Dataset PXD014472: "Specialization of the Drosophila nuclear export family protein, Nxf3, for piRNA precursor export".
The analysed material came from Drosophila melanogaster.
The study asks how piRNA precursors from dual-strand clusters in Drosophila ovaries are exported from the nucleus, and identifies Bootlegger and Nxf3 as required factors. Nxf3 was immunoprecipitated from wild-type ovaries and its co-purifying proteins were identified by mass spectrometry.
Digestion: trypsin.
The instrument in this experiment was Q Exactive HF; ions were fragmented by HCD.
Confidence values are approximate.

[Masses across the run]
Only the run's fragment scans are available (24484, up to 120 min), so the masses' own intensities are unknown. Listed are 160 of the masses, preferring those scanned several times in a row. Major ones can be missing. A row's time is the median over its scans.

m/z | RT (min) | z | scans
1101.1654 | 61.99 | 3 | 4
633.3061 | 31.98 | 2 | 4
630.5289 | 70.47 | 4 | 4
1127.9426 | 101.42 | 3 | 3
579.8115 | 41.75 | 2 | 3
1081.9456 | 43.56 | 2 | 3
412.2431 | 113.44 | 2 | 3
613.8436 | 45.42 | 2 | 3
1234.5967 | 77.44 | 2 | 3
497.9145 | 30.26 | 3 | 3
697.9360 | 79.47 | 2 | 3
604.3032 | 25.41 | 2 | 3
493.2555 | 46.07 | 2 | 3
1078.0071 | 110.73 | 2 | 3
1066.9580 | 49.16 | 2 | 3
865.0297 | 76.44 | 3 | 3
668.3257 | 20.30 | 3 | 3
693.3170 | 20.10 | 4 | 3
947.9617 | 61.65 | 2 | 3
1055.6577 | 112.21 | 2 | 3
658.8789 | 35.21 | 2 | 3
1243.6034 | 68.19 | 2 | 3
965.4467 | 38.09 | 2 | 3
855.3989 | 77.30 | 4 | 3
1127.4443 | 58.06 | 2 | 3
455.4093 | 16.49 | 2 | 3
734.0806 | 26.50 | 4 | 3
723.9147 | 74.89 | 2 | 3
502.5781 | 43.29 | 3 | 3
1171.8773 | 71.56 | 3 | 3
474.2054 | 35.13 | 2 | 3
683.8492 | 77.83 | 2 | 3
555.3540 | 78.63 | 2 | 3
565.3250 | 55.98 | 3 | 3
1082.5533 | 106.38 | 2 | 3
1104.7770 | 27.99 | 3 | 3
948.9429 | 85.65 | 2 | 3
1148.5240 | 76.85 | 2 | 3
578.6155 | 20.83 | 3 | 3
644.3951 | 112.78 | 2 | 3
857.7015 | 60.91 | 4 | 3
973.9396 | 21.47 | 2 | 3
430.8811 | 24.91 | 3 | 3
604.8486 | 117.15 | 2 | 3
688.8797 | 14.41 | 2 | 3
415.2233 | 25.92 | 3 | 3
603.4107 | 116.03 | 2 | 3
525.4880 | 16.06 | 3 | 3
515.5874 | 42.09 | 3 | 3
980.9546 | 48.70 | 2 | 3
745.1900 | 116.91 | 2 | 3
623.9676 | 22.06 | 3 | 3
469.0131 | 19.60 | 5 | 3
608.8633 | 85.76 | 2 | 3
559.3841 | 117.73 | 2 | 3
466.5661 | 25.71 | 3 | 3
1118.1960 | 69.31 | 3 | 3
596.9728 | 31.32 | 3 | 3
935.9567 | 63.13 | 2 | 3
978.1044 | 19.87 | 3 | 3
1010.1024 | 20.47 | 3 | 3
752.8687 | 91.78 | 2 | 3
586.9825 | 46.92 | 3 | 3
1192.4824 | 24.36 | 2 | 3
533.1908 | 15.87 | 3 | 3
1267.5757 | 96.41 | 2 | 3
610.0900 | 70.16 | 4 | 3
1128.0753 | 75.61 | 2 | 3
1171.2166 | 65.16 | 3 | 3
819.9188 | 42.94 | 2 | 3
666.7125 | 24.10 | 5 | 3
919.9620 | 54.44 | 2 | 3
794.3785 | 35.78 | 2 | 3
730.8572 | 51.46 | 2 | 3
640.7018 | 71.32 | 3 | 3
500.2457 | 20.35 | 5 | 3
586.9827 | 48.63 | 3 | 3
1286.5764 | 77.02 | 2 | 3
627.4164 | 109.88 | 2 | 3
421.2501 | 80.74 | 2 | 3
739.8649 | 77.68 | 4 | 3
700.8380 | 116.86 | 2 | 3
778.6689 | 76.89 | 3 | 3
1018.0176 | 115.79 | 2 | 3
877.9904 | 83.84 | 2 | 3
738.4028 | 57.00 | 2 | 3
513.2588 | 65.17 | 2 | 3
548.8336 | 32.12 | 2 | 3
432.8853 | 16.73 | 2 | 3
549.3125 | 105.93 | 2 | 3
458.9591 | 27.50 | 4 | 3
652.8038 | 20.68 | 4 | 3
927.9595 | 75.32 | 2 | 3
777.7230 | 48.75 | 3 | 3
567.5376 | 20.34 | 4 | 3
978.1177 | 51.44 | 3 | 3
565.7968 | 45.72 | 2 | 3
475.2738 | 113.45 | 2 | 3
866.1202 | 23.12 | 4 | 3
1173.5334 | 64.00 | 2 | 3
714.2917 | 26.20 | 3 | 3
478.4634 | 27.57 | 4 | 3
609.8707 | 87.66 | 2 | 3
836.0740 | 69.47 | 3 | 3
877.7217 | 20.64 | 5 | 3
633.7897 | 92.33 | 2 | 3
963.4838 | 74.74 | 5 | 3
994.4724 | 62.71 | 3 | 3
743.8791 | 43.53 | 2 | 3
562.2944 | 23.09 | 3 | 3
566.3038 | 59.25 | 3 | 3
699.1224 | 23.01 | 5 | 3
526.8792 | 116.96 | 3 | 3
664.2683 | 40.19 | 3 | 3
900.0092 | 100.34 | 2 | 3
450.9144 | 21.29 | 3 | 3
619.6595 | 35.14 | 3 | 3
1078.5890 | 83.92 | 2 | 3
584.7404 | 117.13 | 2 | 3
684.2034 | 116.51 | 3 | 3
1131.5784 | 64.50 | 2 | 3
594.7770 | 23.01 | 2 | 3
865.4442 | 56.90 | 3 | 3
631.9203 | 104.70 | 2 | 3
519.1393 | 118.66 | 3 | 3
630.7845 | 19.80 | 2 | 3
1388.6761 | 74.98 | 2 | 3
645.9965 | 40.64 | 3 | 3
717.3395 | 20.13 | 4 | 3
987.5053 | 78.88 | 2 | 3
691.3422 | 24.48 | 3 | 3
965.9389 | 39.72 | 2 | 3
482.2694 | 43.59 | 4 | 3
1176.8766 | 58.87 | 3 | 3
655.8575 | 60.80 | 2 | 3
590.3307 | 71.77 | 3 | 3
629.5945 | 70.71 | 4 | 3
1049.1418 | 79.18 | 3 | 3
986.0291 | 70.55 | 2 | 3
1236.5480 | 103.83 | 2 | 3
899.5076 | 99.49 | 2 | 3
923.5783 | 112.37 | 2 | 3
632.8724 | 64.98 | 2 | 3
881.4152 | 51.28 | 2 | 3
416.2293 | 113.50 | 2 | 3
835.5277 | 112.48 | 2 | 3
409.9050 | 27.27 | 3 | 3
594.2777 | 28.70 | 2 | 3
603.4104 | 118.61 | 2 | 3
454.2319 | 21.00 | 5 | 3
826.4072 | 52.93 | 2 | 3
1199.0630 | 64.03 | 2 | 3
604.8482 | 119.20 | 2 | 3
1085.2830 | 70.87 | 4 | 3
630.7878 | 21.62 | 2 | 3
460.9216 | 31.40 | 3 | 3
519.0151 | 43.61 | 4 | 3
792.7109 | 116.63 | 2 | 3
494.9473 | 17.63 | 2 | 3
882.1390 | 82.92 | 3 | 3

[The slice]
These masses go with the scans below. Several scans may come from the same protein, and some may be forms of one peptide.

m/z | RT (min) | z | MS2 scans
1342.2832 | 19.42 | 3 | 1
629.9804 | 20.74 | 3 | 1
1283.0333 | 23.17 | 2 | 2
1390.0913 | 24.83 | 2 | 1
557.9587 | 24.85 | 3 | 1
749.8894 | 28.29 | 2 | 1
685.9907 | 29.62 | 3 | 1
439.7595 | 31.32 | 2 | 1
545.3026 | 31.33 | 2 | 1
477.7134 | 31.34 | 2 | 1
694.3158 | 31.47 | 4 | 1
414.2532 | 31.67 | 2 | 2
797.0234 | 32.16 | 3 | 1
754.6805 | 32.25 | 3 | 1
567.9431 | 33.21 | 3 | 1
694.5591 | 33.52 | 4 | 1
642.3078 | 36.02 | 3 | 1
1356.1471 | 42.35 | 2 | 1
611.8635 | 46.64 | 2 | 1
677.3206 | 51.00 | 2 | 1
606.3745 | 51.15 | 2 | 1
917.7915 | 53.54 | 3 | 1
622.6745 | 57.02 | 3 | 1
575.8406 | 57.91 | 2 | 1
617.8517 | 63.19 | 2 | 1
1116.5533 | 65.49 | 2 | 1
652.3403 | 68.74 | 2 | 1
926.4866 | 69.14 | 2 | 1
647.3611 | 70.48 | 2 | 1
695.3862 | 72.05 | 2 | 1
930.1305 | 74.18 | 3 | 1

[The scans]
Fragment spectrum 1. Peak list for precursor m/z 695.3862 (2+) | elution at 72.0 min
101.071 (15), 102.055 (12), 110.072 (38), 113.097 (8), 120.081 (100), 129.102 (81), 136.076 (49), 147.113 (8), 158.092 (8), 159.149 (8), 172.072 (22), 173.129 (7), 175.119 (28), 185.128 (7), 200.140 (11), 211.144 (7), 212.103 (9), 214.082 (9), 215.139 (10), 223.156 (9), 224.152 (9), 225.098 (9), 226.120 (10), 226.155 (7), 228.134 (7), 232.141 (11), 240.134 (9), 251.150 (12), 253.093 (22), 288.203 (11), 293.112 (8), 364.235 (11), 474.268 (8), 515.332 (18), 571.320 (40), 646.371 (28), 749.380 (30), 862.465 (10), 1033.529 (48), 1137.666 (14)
Peptide matches:
#1 DHSELLFFILR - strong, 85%
What each peak is: imm(E) 102.055, imm(H) 110.072, imm(F) 120.081, y1-17 158.092, y1 175.119, a2 225.098, b2 253.093, y2 288.203, y9 1137.666

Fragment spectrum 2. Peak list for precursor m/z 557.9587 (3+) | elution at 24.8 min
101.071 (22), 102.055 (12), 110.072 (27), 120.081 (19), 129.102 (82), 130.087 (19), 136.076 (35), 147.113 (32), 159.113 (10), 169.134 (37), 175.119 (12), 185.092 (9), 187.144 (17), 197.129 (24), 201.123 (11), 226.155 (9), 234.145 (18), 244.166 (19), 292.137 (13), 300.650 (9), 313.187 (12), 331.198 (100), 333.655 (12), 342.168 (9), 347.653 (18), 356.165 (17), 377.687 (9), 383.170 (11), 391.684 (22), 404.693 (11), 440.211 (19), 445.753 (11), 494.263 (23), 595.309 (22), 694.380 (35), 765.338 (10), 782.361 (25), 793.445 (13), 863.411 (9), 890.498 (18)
Peptide matches:
#1 KEMHGQAPVVTYPSK - very strong, 99%
What each peak is: imm(Q) 101.071, imm(E) 102.055, imm(H) 110.072, y1-18 129.102, y1-17 130.087, imm(Y) 136.076, y1 147.113, internal PV-28 169.134, internal PS 185.092, internal PV 197.129, internal VT 201.123, y2 234.145, b5^2 292.137, y3-18 313.187, y3 331.198, b6-17^2 347.653, b6^2 356.165, b7-17^2 383.170, b7^2 391.684, b8^2 440.211, y8^2 445.753, y4 494.263, y5 595.309, y6 694.380, b7-17 765.338, b7 782.361, y7 793.445, y8 890.498

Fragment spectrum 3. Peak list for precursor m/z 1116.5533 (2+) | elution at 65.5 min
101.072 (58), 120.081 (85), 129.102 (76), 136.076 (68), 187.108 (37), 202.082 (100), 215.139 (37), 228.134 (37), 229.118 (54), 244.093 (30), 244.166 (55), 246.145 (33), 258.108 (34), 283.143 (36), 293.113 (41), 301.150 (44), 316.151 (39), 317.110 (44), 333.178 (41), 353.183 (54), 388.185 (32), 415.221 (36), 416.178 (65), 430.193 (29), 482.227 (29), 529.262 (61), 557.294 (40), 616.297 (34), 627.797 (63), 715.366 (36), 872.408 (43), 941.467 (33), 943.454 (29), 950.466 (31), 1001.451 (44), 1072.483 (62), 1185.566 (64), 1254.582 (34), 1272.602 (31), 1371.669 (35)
Peptide matches:
#1 ELQEEKDEALSVLDSNVSNL - strong, 90%
What each peak is: imm(Q) 101.072, internal SV 187.108, internal SN 202.082, a2 215.139, y2-18 228.134, y2-17 229.118, y2 246.145, internal QE 258.108, internal SNV-18 283.143, internal SNV 301.150, y3-17 316.151, internal DSN 317.110, y3 333.178, b3-18 353.183, internal SNVS 388.185, y4-17 415.221, internal DSNV 416.178, internal LDSN 430.193, b4-18 482.227, y5-17 529.262, y6-17 616.297, b11-18^2 627.797, b7 872.408, b17-18^2 941.467, b17^2 950.466, b8 1001.451, b9 1072.483, b10 1185.566, b11-18 1254.582, b11 1272.602, b12 1371.669

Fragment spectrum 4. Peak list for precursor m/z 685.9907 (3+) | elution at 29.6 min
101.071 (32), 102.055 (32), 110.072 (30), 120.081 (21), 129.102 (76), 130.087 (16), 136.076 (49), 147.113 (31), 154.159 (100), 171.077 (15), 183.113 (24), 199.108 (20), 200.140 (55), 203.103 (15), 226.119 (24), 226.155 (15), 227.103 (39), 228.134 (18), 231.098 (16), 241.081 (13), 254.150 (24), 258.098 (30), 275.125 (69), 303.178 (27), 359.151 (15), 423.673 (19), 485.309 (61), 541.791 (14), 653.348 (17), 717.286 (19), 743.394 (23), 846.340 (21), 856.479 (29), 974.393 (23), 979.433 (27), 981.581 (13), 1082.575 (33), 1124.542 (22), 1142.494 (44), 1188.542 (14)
Peptide matches:
#1 HHPSEEEQPELEEPQLK - very strong, 99%
What each peak is: imm(Q) 101.071, imm(E) 102.055, imm(H) 110.072, y1-18 129.102, y1-17 130.087, y1 147.113, b2 275.125, b6^2 359.151, b7^2 423.673, y4 485.309, y9^2 541.791, y6 743.394, b7 846.340, y7 856.479, b8 974.393, y9 1082.575

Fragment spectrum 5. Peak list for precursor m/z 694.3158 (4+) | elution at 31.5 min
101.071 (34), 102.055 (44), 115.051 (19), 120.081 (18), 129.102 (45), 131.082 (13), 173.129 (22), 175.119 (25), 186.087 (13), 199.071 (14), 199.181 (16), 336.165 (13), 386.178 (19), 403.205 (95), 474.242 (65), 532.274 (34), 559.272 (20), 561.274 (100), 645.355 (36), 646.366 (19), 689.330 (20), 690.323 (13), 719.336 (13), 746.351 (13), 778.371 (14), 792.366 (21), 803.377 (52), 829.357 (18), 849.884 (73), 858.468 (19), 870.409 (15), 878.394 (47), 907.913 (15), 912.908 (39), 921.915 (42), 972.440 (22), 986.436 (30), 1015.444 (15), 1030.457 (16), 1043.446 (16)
Peptide matches:
#1 NDRWQEPERPAGFDGSEGGQSAGGNR - very strong, 99%
What each peak is: imm(Q) 101.071, imm(E) 102.055, internal GG 115.051, imm(F) 120.081, y1 175.119, internal GQ 186.087, y7-18^2 336.165, b3 386.178, y4 403.205, y5 474.242, y6 561.274, y7 689.330, b11^2 690.323, y8 746.351, b13^2 792.366, y9 803.377, b6 829.357, b14^2 849.884, b15^2 878.394, b16-18^2 912.908, b16^2 921.915, b17^2 986.436, b19^2 1043.446

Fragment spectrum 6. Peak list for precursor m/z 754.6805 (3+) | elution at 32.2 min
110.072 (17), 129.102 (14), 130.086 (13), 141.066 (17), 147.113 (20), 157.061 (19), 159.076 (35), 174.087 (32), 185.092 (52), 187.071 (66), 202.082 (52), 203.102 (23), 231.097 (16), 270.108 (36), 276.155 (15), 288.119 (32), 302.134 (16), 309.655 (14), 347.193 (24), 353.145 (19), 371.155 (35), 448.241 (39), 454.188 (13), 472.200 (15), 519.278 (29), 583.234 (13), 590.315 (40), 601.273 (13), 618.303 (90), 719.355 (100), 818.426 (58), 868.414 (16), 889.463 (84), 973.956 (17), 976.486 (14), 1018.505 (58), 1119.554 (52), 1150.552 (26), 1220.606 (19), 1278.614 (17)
Peptide matches:
#1 NSGGPN[+0.9840]GVYHQSSGSLTPTMNR - weak, 55%
What each peak is: imm(H) 110.072, a2 174.087, b2 202.082, internal GPN[+0.9840] 270.108, y5^2 309.655, y5-17 601.273, y5 618.303, y6 719.355, y18^2 973.956, y9 976.486, y11 1150.552, y12 1278.614

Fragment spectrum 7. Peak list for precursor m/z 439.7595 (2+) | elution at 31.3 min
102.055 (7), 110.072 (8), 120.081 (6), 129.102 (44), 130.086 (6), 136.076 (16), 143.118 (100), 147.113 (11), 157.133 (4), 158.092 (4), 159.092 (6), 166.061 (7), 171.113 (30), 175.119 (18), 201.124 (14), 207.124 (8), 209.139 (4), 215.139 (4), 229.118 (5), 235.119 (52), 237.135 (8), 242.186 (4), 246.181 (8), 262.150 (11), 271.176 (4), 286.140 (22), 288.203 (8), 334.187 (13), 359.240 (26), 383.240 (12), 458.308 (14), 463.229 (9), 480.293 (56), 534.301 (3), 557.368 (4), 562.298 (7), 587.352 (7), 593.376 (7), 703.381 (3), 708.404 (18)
Peptide matches:
#1 GLDIPHVK - very strong, 99%
What each peak is: imm(H) 110.072, y1-18 129.102, y1-17 130.086, a2 143.118, y1 147.113, b2 171.113, internal LD-28 201.124, internal PH-28 207.124, internal HV-28 209.139, internal LD 229.118, internal PH 235.119, internal HV 237.135, y2 246.181, b3 286.140, internal PHV 334.187, y3 383.240, internal DIPH 463.229, y4 480.293, y5 593.376, y6 708.404

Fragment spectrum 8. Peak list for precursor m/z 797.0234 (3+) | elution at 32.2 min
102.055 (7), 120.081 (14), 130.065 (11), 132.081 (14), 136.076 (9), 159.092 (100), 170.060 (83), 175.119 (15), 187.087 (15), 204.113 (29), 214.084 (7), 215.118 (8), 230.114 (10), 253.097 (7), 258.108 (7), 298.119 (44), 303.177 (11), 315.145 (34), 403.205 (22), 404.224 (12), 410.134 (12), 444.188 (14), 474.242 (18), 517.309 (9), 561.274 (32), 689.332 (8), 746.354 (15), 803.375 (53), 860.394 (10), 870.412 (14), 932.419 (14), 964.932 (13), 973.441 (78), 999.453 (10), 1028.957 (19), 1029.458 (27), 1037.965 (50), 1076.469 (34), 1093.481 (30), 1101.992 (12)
Against scan 5, the neutral mass is about 385.19 Da lighter. Shared peaks include that scan's y1, y4, y5, y6, y7, y8 and y9.
Peptide matches:
#1 WQEPERPAGFDGSEGGQSAGGNR - very strong, 99%
What each peak is: imm(E) 102.055, imm(F) 120.081, imm(W) 159.092, y1 175.119, internal QE-28 230.114, internal QE 258.108, b2-17 298.119, b2 315.145, y4 403.205, b3 444.188, y5 474.242, y6 561.274, y7 689.332, y8 746.354, y9 803.375, y18^2 860.394, y10 932.419, y20-17^2 964.932, y20^2 973.441, y21-18^2 1028.957, y21-17^2 1029.458, y21^2 1037.965, y12 1076.469, y22-17^2 1093.481, y22^2 1101.992

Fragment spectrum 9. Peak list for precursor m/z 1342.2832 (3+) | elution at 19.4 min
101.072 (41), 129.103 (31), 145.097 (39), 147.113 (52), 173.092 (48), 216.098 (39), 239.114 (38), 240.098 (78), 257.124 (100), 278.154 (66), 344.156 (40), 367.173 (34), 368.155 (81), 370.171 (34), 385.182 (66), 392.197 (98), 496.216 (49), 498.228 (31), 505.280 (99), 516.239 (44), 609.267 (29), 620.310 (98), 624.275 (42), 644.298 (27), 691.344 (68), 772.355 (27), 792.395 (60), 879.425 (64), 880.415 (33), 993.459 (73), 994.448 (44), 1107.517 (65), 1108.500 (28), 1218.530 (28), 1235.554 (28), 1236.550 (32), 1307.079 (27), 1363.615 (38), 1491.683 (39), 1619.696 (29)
Peptide matches:
#1 TASQQQQQQQQQHSQQQQQQQQQQNNSTADLNMK picked at isotope +1 - very weak, 15%
#2 TASQQQQQQQQQHSQQQQQ[+0.9840]QQQQQNNSTADLNMK - very weak, 10%
#3 TASQQQQQQQQQHSQQQQ[+0.9840]QQQQQQNNSTADLNMK - very weak, 10%
#4 TASQQQQQQQQQHSQQQ[+0.9840]QQQQQQQNNSTADLNMK - very weak, 10%
What each peak is for the first candidate: imm(Q) 101.072, y1-18 129.103, a2 145.097, y1 147.113, b2 173.092, internal SQ 216.098, internal QQ 257.124, y2 278.154, internal SQQ 344.156, b4-18 370.171, internal QQQ 385.182, y3 392.197, b5-18 498.228, y4 505.280, b5 516.239, y5 620.310, b6 644.298, y6 691.344, b7 772.355, y7 792.395, y8 879.425, y9 993.459, y10 1107.517, y11-17 1218.530, y11 1235.554, y11 13C 1236.550, y12 1363.615, y13 1491.683, b14-17 1619.696

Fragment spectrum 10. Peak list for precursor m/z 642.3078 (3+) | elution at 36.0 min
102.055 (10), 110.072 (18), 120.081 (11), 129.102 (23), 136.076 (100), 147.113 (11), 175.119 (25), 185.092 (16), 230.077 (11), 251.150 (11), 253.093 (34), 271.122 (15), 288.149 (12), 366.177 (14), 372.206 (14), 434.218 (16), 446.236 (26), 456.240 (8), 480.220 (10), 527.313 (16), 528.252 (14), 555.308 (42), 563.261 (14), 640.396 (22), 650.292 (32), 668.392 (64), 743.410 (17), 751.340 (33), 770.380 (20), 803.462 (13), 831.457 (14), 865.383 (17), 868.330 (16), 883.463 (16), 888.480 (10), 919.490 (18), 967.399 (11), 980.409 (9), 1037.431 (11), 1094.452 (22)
Peptide matches:
#1 MRPAVLYGGN[+0.9840]NTSEQMR - strong, 95%
#2 MRPAVLYGGNN[+0.9840]TSEQMR - very weak, 5%
Localization is not certain.
What each peak is for the first candidate: imm(E) 102.055, imm(Y) 136.076, y1 175.119, internal N[+0.9840]N 230.077, b2-17 271.122, b2 288.149, y3 434.218, b4 456.240, a5 527.313, b5 555.308, y4 563.261, a6 640.396, y5 650.292, b6 668.392, y6 751.340, a7 803.462, b7 831.457, y7 865.383, b8 888.480, y8 980.409, y9 1037.431, y10 1094.452

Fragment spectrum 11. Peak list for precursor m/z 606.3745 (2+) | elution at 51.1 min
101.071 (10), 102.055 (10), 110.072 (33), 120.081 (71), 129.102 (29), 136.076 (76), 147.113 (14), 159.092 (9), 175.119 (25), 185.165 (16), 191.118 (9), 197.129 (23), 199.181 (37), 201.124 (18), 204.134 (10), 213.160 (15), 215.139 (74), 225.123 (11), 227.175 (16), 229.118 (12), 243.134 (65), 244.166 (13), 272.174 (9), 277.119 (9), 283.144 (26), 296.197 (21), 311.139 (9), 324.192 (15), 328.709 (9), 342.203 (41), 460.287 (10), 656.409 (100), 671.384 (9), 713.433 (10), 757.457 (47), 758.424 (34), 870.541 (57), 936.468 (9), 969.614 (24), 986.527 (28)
Peptide matches:
#1 ELVLTPVVVSR - very strong, 99%
What each peak is: a1 102.055, y1 175.119, internal LV-28 185.165, internal PV 197.129, internal LV 213.160, a2 215.139, b2-18 225.123, b2 243.134, internal PVV 296.197, b3-18 324.192, y6^2 328.709, b3 342.203, y4 460.287, y6 656.409, y7 757.457, y8 870.541, y9 969.614

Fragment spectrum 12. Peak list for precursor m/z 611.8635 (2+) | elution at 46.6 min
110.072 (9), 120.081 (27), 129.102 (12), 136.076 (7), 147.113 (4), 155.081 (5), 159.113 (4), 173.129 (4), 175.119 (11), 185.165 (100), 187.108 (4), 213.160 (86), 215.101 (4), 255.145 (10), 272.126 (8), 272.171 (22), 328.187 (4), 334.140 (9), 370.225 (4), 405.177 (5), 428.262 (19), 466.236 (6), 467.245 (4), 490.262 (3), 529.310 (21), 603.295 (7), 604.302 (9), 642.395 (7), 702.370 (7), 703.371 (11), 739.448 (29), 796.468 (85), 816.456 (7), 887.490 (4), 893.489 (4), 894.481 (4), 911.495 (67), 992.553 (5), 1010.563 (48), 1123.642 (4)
Peptide matches:
#1 VLVDGPLTGVPR - very strong, 99%
What each peak is: internal GP 155.081, y1 175.119, a2 185.165, internal VD-28 187.108, b2 213.160, internal VD 215.101, y2-17 255.145, internal VDG 272.126, y2 272.171, internal LVD 328.187, y7^2 370.225, y4 428.262, y5 529.310, y6 642.395, y7 739.448, y8 796.468, y9-18 893.489, y9 911.495, y10-18 992.553, y10 1010.563, y11 1123.642

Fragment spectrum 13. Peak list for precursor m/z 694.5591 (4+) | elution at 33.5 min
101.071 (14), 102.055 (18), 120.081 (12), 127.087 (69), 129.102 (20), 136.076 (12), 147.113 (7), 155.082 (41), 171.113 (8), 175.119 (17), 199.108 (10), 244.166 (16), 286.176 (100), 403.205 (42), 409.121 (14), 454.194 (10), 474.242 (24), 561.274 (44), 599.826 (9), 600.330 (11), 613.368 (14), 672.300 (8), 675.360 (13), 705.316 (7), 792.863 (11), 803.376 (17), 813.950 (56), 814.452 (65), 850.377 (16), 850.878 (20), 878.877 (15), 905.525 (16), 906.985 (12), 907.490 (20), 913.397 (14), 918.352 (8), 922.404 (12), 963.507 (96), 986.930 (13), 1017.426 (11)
Relative to scan 5, the neutral mass is about 0.97 Da heavier. The peaks in common include that scan's y1, y4, y5, y6 and y9. Shifted by that mass, divided by the ion's charge: that scan's b13^2 to 792.863, b14^2 to 850.377, b16^2 to 922.404, b17^2 to 986.930.
Peptide matches:
#1 N[+0.9840]DRWQEPERPAGFDGSEGGQSAGGNR - moderate, 80%
#2 NDRWQ[+0.9840]EPERPAGFDGSEGGQSAGGNR - very weak, 5%
Localization is not certain.
What each peak is for the first candidate: imm(Q) 101.071, imm(E) 102.055, imm(F) 120.081, y1 175.119, y4 403.205, y5 474.242, y6 561.274, y7-17 672.300, b13^2 792.863, y9 803.376, b14^2 850.377, b14^2 13C 850.878, b16-18^2 913.397, b16^2 922.404, b17^2 986.930

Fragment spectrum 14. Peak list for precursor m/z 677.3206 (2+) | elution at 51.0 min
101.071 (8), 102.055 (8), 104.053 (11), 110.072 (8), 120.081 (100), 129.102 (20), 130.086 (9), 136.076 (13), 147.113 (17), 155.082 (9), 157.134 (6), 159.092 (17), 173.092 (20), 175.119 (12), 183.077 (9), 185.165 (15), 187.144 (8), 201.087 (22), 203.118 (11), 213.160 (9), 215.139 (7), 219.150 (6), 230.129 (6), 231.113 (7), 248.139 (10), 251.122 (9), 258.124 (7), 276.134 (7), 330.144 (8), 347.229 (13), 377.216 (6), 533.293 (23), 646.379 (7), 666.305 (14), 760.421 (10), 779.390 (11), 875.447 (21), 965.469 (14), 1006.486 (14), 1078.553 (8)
Peptide matches:
#1 EAFMDNIGESLK - very strong, 99%
What each peak is: a1 102.055, imm(M) 104.053, imm(F) 120.081, y1-18 129.102, y1-17 130.086, y1 147.113, a2 173.092, b2-18 183.077, b2 201.087, b3-18 330.144, y3 347.229, y5 533.293, y6 646.379, y7 760.421, y8 875.447, y9 1006.486

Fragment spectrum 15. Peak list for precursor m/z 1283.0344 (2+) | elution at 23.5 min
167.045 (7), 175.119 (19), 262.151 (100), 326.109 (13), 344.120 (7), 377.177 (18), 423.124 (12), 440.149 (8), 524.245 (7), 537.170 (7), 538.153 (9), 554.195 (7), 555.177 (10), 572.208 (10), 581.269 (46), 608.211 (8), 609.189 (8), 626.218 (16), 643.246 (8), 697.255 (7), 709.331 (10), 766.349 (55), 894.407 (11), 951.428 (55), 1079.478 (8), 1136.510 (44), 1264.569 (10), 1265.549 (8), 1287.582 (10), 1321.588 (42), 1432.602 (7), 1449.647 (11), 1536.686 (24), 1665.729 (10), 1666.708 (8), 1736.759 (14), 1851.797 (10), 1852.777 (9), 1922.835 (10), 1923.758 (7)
Peptide matches:
#1 GGGGN[+0.9840]NNAADAESQGQGQGQGQGFDSR - strong, 85%
#2 GGGGNN[+0.9840]NAADAESQGQGQGQGQGFDSR - very weak, 5%
Localization is not certain.
What each peak is for the first candidate: y1 175.119, y2 262.151, b5-18 326.109, b5 344.120, y3 377.177, b6-18 440.149, y4 524.245, b7-18 554.195, b7-17 555.177, b7 572.208, y5 581.269, b8-17 626.218, b8 643.246, b9-17 697.255, y6 709.331, y7 766.349, y8 894.407, y9 951.428, y10 1079.478, y11 1136.510, y12 1264.569, y13 1321.588, y14 1449.647, y15 1536.686, y16 1665.729, y17 1736.759, y18 1851.797, y19 1922.835

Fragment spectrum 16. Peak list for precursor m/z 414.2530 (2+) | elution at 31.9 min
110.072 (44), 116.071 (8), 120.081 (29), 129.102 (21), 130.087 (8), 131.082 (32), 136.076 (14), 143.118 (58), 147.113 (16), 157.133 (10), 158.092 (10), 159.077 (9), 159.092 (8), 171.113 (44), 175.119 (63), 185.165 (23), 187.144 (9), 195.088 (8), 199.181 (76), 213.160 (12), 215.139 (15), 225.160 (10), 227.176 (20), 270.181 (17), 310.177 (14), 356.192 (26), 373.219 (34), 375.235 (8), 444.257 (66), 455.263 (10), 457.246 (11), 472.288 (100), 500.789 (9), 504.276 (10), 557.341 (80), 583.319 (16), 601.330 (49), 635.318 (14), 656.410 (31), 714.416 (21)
Peptide matches:
#1 ILESLPR - weak, 50%
#2 IIESLPR - weak, 50%
The sequence fits with Ile and with Leu.
What each peak is for the first candidate: y1-17 158.092, y1 175.119, a2 199.181, b2 227.176, y4-17 455.263, y4 472.288, y5-18 583.319, y5 601.330, y6 714.416

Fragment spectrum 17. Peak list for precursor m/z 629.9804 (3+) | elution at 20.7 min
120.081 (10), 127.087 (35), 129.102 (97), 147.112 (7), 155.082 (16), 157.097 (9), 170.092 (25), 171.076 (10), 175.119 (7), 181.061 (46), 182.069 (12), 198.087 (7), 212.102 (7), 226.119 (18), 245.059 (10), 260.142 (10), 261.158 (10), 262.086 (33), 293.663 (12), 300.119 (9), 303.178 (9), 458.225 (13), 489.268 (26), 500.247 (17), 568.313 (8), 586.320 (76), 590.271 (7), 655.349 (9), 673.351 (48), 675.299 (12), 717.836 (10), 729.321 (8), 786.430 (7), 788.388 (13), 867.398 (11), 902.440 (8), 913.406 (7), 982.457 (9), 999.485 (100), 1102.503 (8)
Peptide matches:
#1 MKPQTSSNNNLSPPGTSK - strong, 90%
What each peak is: y1-18 129.102, y1 147.112, b2 260.142, y6^2 293.663, y5 489.268, y6-18 568.313, y6 586.320, y7-18 655.349, y7 673.351, y8 786.430, b10 1102.503

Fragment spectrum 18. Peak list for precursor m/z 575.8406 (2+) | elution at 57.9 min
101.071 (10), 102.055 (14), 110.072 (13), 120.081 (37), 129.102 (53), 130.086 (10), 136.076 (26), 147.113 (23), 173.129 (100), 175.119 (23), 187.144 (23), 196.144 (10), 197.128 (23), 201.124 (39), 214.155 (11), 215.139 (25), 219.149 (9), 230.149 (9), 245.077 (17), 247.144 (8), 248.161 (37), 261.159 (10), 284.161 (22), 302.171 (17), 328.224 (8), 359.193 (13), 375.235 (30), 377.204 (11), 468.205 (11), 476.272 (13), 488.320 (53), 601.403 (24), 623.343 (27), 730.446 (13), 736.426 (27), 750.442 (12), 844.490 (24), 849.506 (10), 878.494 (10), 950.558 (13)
Peptide matches:
#1 SLTLIFVETK - very strong, 99%
What each peak is: imm(E) 102.055, imm(F) 120.081, y1-18 129.102, y1-17 130.086, y1 147.113, a2 173.129, internal LT-28 187.144, internal LT-18 197.128, b2 201.124, internal LT 215.139, internal FV-28 219.149, y2-18 230.149, internal FV 247.144, y2 248.161, internal IF 261.159, b3-18 284.161, b3 302.171, internal LTL 328.224, y3-18 359.193, y3 377.204, y4 476.272, y5 623.343, y6 736.426, y7 849.506, y8 950.558

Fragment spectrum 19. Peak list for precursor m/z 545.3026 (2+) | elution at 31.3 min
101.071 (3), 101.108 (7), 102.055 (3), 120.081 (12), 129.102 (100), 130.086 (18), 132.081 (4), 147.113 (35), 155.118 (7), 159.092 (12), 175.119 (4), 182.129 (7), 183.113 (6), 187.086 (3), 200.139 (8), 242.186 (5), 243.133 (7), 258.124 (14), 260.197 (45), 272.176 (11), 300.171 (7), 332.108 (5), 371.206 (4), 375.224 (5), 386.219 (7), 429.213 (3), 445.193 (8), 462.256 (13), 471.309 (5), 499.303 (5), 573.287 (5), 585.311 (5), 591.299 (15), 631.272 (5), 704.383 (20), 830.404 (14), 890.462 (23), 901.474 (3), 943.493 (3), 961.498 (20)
Peptide matches:
#1 KAWIESDLK - very strong, 99%
What each peak is: a1 101.108, imm(E) 102.055, y1-18 129.102, y1-17 130.086, y1 147.113, imm(W) 159.092, b2-18 182.129, b2-17 183.113, b2 200.139, y2-18 242.186, internal IE 243.133, internal AW 258.124, y2 260.197, internal WI-28 272.176, internal WI 300.171, internal ESD 332.108, internal AWI 371.206, y3 375.224, b3 386.219, internal WIE 429.213, internal IESD 445.193, y4 462.256, a4 471.309, b4 499.303, y5-18 573.287, y5 591.299, y6 704.383, b7 830.404, y7 890.462, b8 943.493, y8 961.498

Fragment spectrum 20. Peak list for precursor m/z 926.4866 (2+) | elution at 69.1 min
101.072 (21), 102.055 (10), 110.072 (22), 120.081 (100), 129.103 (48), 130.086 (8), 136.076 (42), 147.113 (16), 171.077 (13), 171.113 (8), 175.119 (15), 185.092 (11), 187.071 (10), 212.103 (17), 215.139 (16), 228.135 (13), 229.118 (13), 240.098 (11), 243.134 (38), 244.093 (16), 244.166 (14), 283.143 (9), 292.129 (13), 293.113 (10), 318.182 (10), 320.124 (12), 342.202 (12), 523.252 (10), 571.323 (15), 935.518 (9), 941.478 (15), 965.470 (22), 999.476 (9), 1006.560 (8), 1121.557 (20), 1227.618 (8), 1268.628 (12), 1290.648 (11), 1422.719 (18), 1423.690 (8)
Peptide matches:
#1 LEVELFGVGNTGINFDK - strong, 90%
What each peak is: imm(E) 102.055, imm(F) 120.081, y1-18 129.103, y1-17 130.086, y1 147.113, a2 215.139, b2 243.134, internal LFG 318.182, b3 342.202, y4 523.252, y9 965.470, y11 1121.557, y12 1268.628

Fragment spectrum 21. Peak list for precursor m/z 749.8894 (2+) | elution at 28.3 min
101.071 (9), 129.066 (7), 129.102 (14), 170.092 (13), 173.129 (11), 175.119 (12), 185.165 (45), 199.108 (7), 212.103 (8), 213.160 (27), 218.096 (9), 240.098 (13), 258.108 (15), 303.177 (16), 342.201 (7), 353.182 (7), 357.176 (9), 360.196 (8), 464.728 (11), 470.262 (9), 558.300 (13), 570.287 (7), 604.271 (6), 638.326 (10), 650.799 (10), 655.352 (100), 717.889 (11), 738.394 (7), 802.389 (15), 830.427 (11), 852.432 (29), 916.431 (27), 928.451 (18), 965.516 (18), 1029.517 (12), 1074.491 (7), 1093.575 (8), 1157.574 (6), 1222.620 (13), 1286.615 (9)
Peptide matches:
#1 IVEQLNM[+15.9949]PPTGQR - very strong, 99%
What each peak is: imm(Q) 101.071, y1 175.119, a2 185.165, internal PT 199.108, b2 213.160, internal EQ-18 240.098, internal EQ 258.108, y2 303.177, b3 342.201, internal PPTG 353.182, internal VEQ 357.176, y3 360.196, b4 470.262, y5 558.300, y10-18^2 570.287, y6-17 638.326, y6 655.352, precursor-64^2 717.889, y7-64 738.394, y7 802.389, y8-64 852.432, y8 916.431, y9-64 965.516, y9 1029.517, y10-64 1093.575, y10 1157.574, y11-64 1222.620, y11 1286.615

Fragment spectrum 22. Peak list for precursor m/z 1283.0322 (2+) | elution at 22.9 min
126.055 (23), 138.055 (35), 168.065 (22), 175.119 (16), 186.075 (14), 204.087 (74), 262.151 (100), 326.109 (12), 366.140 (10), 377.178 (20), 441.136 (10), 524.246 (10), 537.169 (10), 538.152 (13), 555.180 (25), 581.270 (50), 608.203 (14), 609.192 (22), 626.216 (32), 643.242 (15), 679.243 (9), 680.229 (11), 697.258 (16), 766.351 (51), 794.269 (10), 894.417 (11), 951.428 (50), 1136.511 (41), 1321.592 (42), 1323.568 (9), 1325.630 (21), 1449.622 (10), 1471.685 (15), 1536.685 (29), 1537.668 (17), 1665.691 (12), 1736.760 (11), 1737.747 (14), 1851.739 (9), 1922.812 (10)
Same precursor as scan 15. The peaks in common include that scan's y7, y8, y9, y11, y13, y15, y17 and y19.
Peptide matches:
#1 GGGGN[+0.9840]NNAADAESQGQGQGQGQGFDSR - weak, 55%
#2 GGGGNN[+0.9840]NAADAESQGQGQGQGQGFDSR - weak, 40%
Localization is not certain.
What each peak is for the first candidate: y1 175.119, y2 262.151, b5-18 326.109, y3 377.178, b6-17 441.136, y4 524.246, b7-17 555.180, y5 581.270, b8-17 626.216, b8 643.242, b9-17 697.258, y7 766.351, y8 894.417, y9 951.428, y11 1136.511, y13 1321.592, y15 1536.685, y17 1736.760, y19 1922.812

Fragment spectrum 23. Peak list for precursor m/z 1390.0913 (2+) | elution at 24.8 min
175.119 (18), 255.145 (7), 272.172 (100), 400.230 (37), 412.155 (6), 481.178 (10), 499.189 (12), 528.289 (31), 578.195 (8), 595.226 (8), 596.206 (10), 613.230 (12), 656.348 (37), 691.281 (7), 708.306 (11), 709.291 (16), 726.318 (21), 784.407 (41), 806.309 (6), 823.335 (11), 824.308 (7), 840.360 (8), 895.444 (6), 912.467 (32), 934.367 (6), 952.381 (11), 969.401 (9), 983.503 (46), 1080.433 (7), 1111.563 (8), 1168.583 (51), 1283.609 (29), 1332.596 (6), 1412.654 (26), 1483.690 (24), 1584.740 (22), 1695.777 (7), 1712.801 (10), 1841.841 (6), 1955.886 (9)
Peptide matches:
#1 GGGGGSGS[+79.9663]NLNEQTAEDGQAQQQQQPR - weak, 45%
#2 GGGGGS[+79.9663]GSNLNEQTAEDGQAQQQQQPR - weak, 45%
Localization is not certain.
What each peak is for the first candidate: y1 175.119, y2-17 255.145, y2 272.172, y3 400.230, b7-18 412.155, b8-98 499.189, y4 528.289, b9-98 613.230, y5 656.348, b10-98 726.318, y6 784.407, b11-98 840.360, y7-17 895.444, y7 912.467, b12-98 969.401, y8 983.503, y9 1111.563, y10 1168.583, y11 1283.609, y12 1412.654, y13 1483.690, y14 1584.740, y15-17 1695.777, y15 1712.801, y16 1841.841, y17 1955.886

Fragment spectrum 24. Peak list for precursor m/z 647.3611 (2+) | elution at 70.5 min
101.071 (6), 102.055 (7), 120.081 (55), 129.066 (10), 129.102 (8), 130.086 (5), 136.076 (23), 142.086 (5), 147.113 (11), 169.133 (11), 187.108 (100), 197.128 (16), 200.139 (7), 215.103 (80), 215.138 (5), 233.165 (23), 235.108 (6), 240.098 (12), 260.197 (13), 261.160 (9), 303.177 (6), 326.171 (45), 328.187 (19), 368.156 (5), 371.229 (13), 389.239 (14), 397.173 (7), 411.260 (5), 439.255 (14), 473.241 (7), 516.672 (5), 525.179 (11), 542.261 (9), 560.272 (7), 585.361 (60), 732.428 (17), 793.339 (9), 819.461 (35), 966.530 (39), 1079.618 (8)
Peptide matches:
#1 DVIFSFPVEIK - very strong, 99%
What each peak is: imm(E) 102.055, imm(F) 120.081, y1-18 129.102, y1-17 130.086, y1 147.113, internal PV-28 169.133, a2 187.108, internal PV 197.128, b2 215.103, internal IF-28 233.165, internal FS 235.108, y2 260.197, internal IF 261.160, internal PVE 326.171, b3 328.187, y3-18 371.229, y3 389.239, internal PVEI 439.255, internal FPVE 473.241, y5 585.361, y6 732.428, y7 819.461, y8 966.530, y9 1079.618

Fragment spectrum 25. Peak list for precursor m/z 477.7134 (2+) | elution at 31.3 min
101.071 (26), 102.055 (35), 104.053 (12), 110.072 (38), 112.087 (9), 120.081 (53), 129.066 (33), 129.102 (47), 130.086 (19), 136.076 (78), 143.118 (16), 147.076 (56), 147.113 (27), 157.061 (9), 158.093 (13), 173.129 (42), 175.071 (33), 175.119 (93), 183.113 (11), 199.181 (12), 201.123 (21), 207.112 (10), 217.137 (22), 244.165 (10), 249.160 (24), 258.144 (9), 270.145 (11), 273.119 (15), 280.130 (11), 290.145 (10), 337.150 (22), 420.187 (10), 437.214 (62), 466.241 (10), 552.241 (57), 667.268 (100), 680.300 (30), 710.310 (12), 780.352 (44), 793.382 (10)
Peptide matches:
#1 SSLN[+0.9840]DFDR - very strong, 99%
What each peak is: imm(R-17) 112.087, imm(F) 120.081, a2 147.076, b2-18 157.061, y1-17 158.093, internal SL-28 173.129, b2 175.071, y1 175.119, internal SL-18 183.113, internal SL 201.123, b3-18 270.145, y2-17 273.119, y2 290.145, y3-17 420.187, y3 437.214, y4 552.241, y5 667.268, y6 780.352

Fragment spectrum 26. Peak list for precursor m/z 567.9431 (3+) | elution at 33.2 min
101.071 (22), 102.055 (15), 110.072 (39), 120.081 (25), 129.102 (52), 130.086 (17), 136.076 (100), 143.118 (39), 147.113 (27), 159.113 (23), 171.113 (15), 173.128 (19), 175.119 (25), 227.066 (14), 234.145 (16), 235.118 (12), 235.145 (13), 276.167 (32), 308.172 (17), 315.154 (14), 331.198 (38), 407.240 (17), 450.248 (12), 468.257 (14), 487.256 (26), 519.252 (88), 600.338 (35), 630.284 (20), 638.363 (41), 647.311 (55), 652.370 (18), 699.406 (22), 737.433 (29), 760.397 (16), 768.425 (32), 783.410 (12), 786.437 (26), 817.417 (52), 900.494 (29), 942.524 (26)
Peptide matches:
#1 EN[+0.9840]AN[+0.9840]GTNVYVGIHPSK - weak, 60%
#2 ENAN[+0.9840]GTN[+0.9840]VYVGIHPSK - very weak, 15%
#3 EN[+0.9840]ANGTN[+0.9840]VYVGIHPSK - very weak, 10%
Localization is not certain.
What each peak is for the first candidate: a1 102.055, imm(H) 110.072, y1-18 129.102, y1-17 130.086, imm(Y) 136.076, y1 147.113, b2-18 227.066, y2 234.145, internal GIH 308.172, y3 331.198, internal VGIH 407.240, y4-18 450.248, y4 468.257, y6 638.363, y7 737.433, y8 900.494

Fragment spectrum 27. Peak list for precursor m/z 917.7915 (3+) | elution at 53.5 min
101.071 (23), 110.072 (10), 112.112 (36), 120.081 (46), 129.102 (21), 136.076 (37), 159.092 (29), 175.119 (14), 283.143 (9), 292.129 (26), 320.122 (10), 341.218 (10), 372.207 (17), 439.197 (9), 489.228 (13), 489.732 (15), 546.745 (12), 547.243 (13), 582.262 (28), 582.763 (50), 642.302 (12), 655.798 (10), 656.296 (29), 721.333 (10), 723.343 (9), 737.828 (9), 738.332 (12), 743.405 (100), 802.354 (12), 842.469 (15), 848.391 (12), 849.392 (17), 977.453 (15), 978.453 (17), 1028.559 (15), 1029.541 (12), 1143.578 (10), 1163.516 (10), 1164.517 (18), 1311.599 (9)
Peptide matches:
#1 KVIETGTANDSTIDYDWVPQETLR - strong, 90%
What each peak is: imm(Q) 101.071, imm(Y) 136.076, imm(W) 159.092, y1 175.119, y6^2 372.207, y6 743.405, y7 842.469, y8 1028.559, y9 1143.578

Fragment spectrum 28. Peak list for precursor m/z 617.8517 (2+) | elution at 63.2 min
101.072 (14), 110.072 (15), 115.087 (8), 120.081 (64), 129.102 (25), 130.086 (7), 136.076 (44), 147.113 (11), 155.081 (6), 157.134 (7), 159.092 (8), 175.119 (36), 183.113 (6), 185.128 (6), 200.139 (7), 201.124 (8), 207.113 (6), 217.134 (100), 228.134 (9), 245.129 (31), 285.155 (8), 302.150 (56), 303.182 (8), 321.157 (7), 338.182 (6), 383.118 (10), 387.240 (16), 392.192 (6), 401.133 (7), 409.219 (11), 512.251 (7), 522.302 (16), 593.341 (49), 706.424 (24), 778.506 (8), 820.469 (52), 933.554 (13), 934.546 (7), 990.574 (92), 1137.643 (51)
Peptide matches:
#1 PFGLNIALAYR - very strong, 99%
What each peak is: imm(F) 120.081, imm(Y) 136.076, internal IA-28 157.134, y1 175.119, internal IA 185.128, internal LN-28 200.139, a2 217.134, internal LN 228.134, b2 245.129, internal GLN 285.155, b3 302.150, y2-17 321.157, y2 338.182, y3-17 392.192, y3 409.219, b5-17 512.251, y4 522.302, y5 593.341, y6 706.424, y7 820.469, y8 933.554, y9 990.574, y10 1137.643

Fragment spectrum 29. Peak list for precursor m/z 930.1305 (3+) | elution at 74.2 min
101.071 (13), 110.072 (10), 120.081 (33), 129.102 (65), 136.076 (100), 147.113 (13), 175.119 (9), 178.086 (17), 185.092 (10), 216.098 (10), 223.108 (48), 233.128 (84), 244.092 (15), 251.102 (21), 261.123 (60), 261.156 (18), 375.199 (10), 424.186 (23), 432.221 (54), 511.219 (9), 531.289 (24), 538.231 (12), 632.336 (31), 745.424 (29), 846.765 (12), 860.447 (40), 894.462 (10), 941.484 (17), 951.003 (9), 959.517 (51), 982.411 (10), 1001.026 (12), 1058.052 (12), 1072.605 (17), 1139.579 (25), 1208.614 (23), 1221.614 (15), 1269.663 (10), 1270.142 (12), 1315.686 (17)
Peptide matches: no confident match

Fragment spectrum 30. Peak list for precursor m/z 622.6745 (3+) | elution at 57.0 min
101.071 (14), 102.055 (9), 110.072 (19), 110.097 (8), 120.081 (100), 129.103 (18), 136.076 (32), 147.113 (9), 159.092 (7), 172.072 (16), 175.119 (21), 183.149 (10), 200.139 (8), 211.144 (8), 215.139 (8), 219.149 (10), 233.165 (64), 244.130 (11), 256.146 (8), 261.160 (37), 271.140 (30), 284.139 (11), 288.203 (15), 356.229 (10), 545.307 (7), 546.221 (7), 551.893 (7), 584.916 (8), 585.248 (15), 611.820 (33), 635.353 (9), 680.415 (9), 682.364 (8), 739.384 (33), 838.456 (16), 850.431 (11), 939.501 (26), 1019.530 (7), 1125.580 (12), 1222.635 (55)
Peptide matches:
#1 IFVGNLPWTVGHQELR - very strong, 99%
What each peak is: imm(Q) 101.071, imm(E) 102.055, imm(H) 110.072, imm(F) 120.081, imm(W) 159.092, internal GN 172.072, y1 175.119, internal LP-28 183.149, internal LP 211.144, a2 233.165, internal PW-28 256.146, b2 261.160, internal VGN 271.140, internal PW 284.139, y2 288.203, y4 545.307, y10^2 611.820, y5 682.364, y6 739.384, y7 838.456, y8 939.501, y9 1125.580, y10 1222.635

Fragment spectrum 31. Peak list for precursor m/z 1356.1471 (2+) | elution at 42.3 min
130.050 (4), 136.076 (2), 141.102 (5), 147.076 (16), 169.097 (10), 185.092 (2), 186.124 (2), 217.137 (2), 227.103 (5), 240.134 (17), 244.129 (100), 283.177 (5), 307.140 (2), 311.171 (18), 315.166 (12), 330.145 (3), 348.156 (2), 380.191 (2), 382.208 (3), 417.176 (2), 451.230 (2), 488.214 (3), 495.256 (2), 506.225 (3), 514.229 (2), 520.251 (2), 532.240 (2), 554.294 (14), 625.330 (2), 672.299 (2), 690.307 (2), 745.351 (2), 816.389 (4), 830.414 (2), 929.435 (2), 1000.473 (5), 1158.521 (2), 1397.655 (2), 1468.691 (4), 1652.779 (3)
Peptide matches: none found

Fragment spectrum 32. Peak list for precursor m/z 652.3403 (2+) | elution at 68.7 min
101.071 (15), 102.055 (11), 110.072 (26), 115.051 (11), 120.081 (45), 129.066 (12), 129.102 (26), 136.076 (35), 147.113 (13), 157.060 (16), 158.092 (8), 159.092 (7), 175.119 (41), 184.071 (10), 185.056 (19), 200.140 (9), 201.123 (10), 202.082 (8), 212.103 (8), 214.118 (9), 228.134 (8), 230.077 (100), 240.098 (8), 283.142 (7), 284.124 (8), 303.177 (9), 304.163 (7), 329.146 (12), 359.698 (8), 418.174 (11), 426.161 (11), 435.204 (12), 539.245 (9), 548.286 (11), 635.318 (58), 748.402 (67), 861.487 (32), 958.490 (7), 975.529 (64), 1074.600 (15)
Peptide matches: unassigned

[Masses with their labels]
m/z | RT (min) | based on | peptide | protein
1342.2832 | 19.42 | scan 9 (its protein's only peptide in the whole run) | TASQQQQQQQQQHSQQQQQQQQQQNNSTADLNMK picked at isotope +1 (only a guess) | nocte, if the peptide is right (rests on one peptide)
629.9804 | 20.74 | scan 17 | MKPQTSSNNNLSPPGTSK | ball
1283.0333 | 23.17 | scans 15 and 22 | GGGGN[+0.9840]NNAADAESQGQGQGQGQGFDSR (site uncertain) | bel
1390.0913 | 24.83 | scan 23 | GGGGGSGS[+79.9663]NLNEQTAEDGQAQQQQQPR (site uncertain) | bel
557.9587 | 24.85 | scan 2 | KEMHGQAPVVTYPSK | Cpsf6
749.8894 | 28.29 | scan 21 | IVEQLNM[+15.9949]PPTGQR | bel
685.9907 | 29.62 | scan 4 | HHPSEEEQPELEEPQLK | Mcm2
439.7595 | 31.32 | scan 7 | GLDIPHVK | bel
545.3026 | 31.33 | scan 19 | KAWIESDLK | Large ribosomal subunit protein eL14 (Q5U0W4)
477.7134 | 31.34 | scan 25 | SSLN[+0.9840]DFDR | Large ribosomal subunit protein eL14 (Q5U0W4)
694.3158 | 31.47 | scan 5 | NDRWQEPERPAGFDGSEGGQSAGGNR | bel
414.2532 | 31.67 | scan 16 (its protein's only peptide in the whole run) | ILESLPR (I or L uncertain) | lin (rests on one peptide)
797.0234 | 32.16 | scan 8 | WQEPERPAGFDGSEGGQSAGGNR | bel
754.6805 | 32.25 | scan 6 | NSGGPN[+0.9840]GVYHQSSGSLTPTMNR (uncertain) | Cpsf6, if the peptide is right
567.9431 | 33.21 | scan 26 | EN[+0.9840]AN[+0.9840]GTNVYVGIHPSK (site uncertain) | RpL26
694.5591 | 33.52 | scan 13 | N[+0.9840]DRWQEPERPAGFDGSEGGQSAGGNR (site uncertain) | bel
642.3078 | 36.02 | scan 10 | MRPAVLYGGN[+0.9840]NTSEQMR (site uncertain) | bel
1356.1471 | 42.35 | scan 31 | unknown | -
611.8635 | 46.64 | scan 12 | VLVDGPLTGVPR | Large ribosomal subunit protein eL14 (Q5U0W4)
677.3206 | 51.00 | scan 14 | EAFMDNIGESLK | ball
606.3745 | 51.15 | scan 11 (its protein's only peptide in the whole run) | ELVLTPVVVSR | Arpc4 (rests on one peptide)
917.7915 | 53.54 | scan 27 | KVIETGTANDSTIDYDWVPQETLR | Translocon-associated protein subunit alpha (Q9W335)
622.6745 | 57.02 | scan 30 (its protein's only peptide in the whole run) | IFVGNLPWTVGHQELR | GM17572p (C4IXV9) (rests on one peptide)
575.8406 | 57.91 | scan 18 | SLTLIFVETK | bel
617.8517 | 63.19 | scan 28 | PFGLNIALAYR | Translocon-associated protein subunit alpha (Q9W335)
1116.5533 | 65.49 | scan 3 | ELQEEKDEALSVLDSNVSNL | Mdh1
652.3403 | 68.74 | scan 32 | unknown | -
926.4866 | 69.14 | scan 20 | LEVELFGVGNTGINFDK | bel
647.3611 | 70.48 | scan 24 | DVIFSFPVEIK | Mdh1
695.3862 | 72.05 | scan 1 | DHSELLFFILR | Mcm2
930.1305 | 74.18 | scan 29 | unknown | -

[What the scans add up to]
- Scans 1 and 4: 2 peptides of DNA replication licensing factor Mcm2 (Mcm2, P49735). These scans cover residues 671-687 and 804-814 of its 887 residues.
- Scans 3 and 24: 2 peptides of Malate dehydrogenase (Mdh1, Q8MQS7). These scans cover residues 282-292 and 318-337 of its 337 residues.
- Scans 5, 7, 8, 10, 13, 15, 18, 20, 21, 22 and 23: 9 peptides of ATP-dependent RNA helicase bel (bel, Q9VHP0). These scans cover residues 53-79, 172-224, 261-277, 407-423, 476-488, 560-569 and 622-629 of its 798 residues.
- Scans 12, 19 and 25: 3 peptides of Large ribosomal subunit protein eL14 (Q5U0W4). These scans cover residues 37-48, 76-84 and 103-110 of its 167 residues.
- Scans 14 and 17: 2 peptides of Nucleosomal histone kinase 1 (ball, Q7KRY6). These scans cover residues 281-292 and 347-364 of its 599 residues.
- Scans 27 and 28: 2 peptides of Translocon-associated protein subunit alpha (l(1)G0320, Q9W335). These scans cover residues 160-170 and 235-258 of its 302 residues.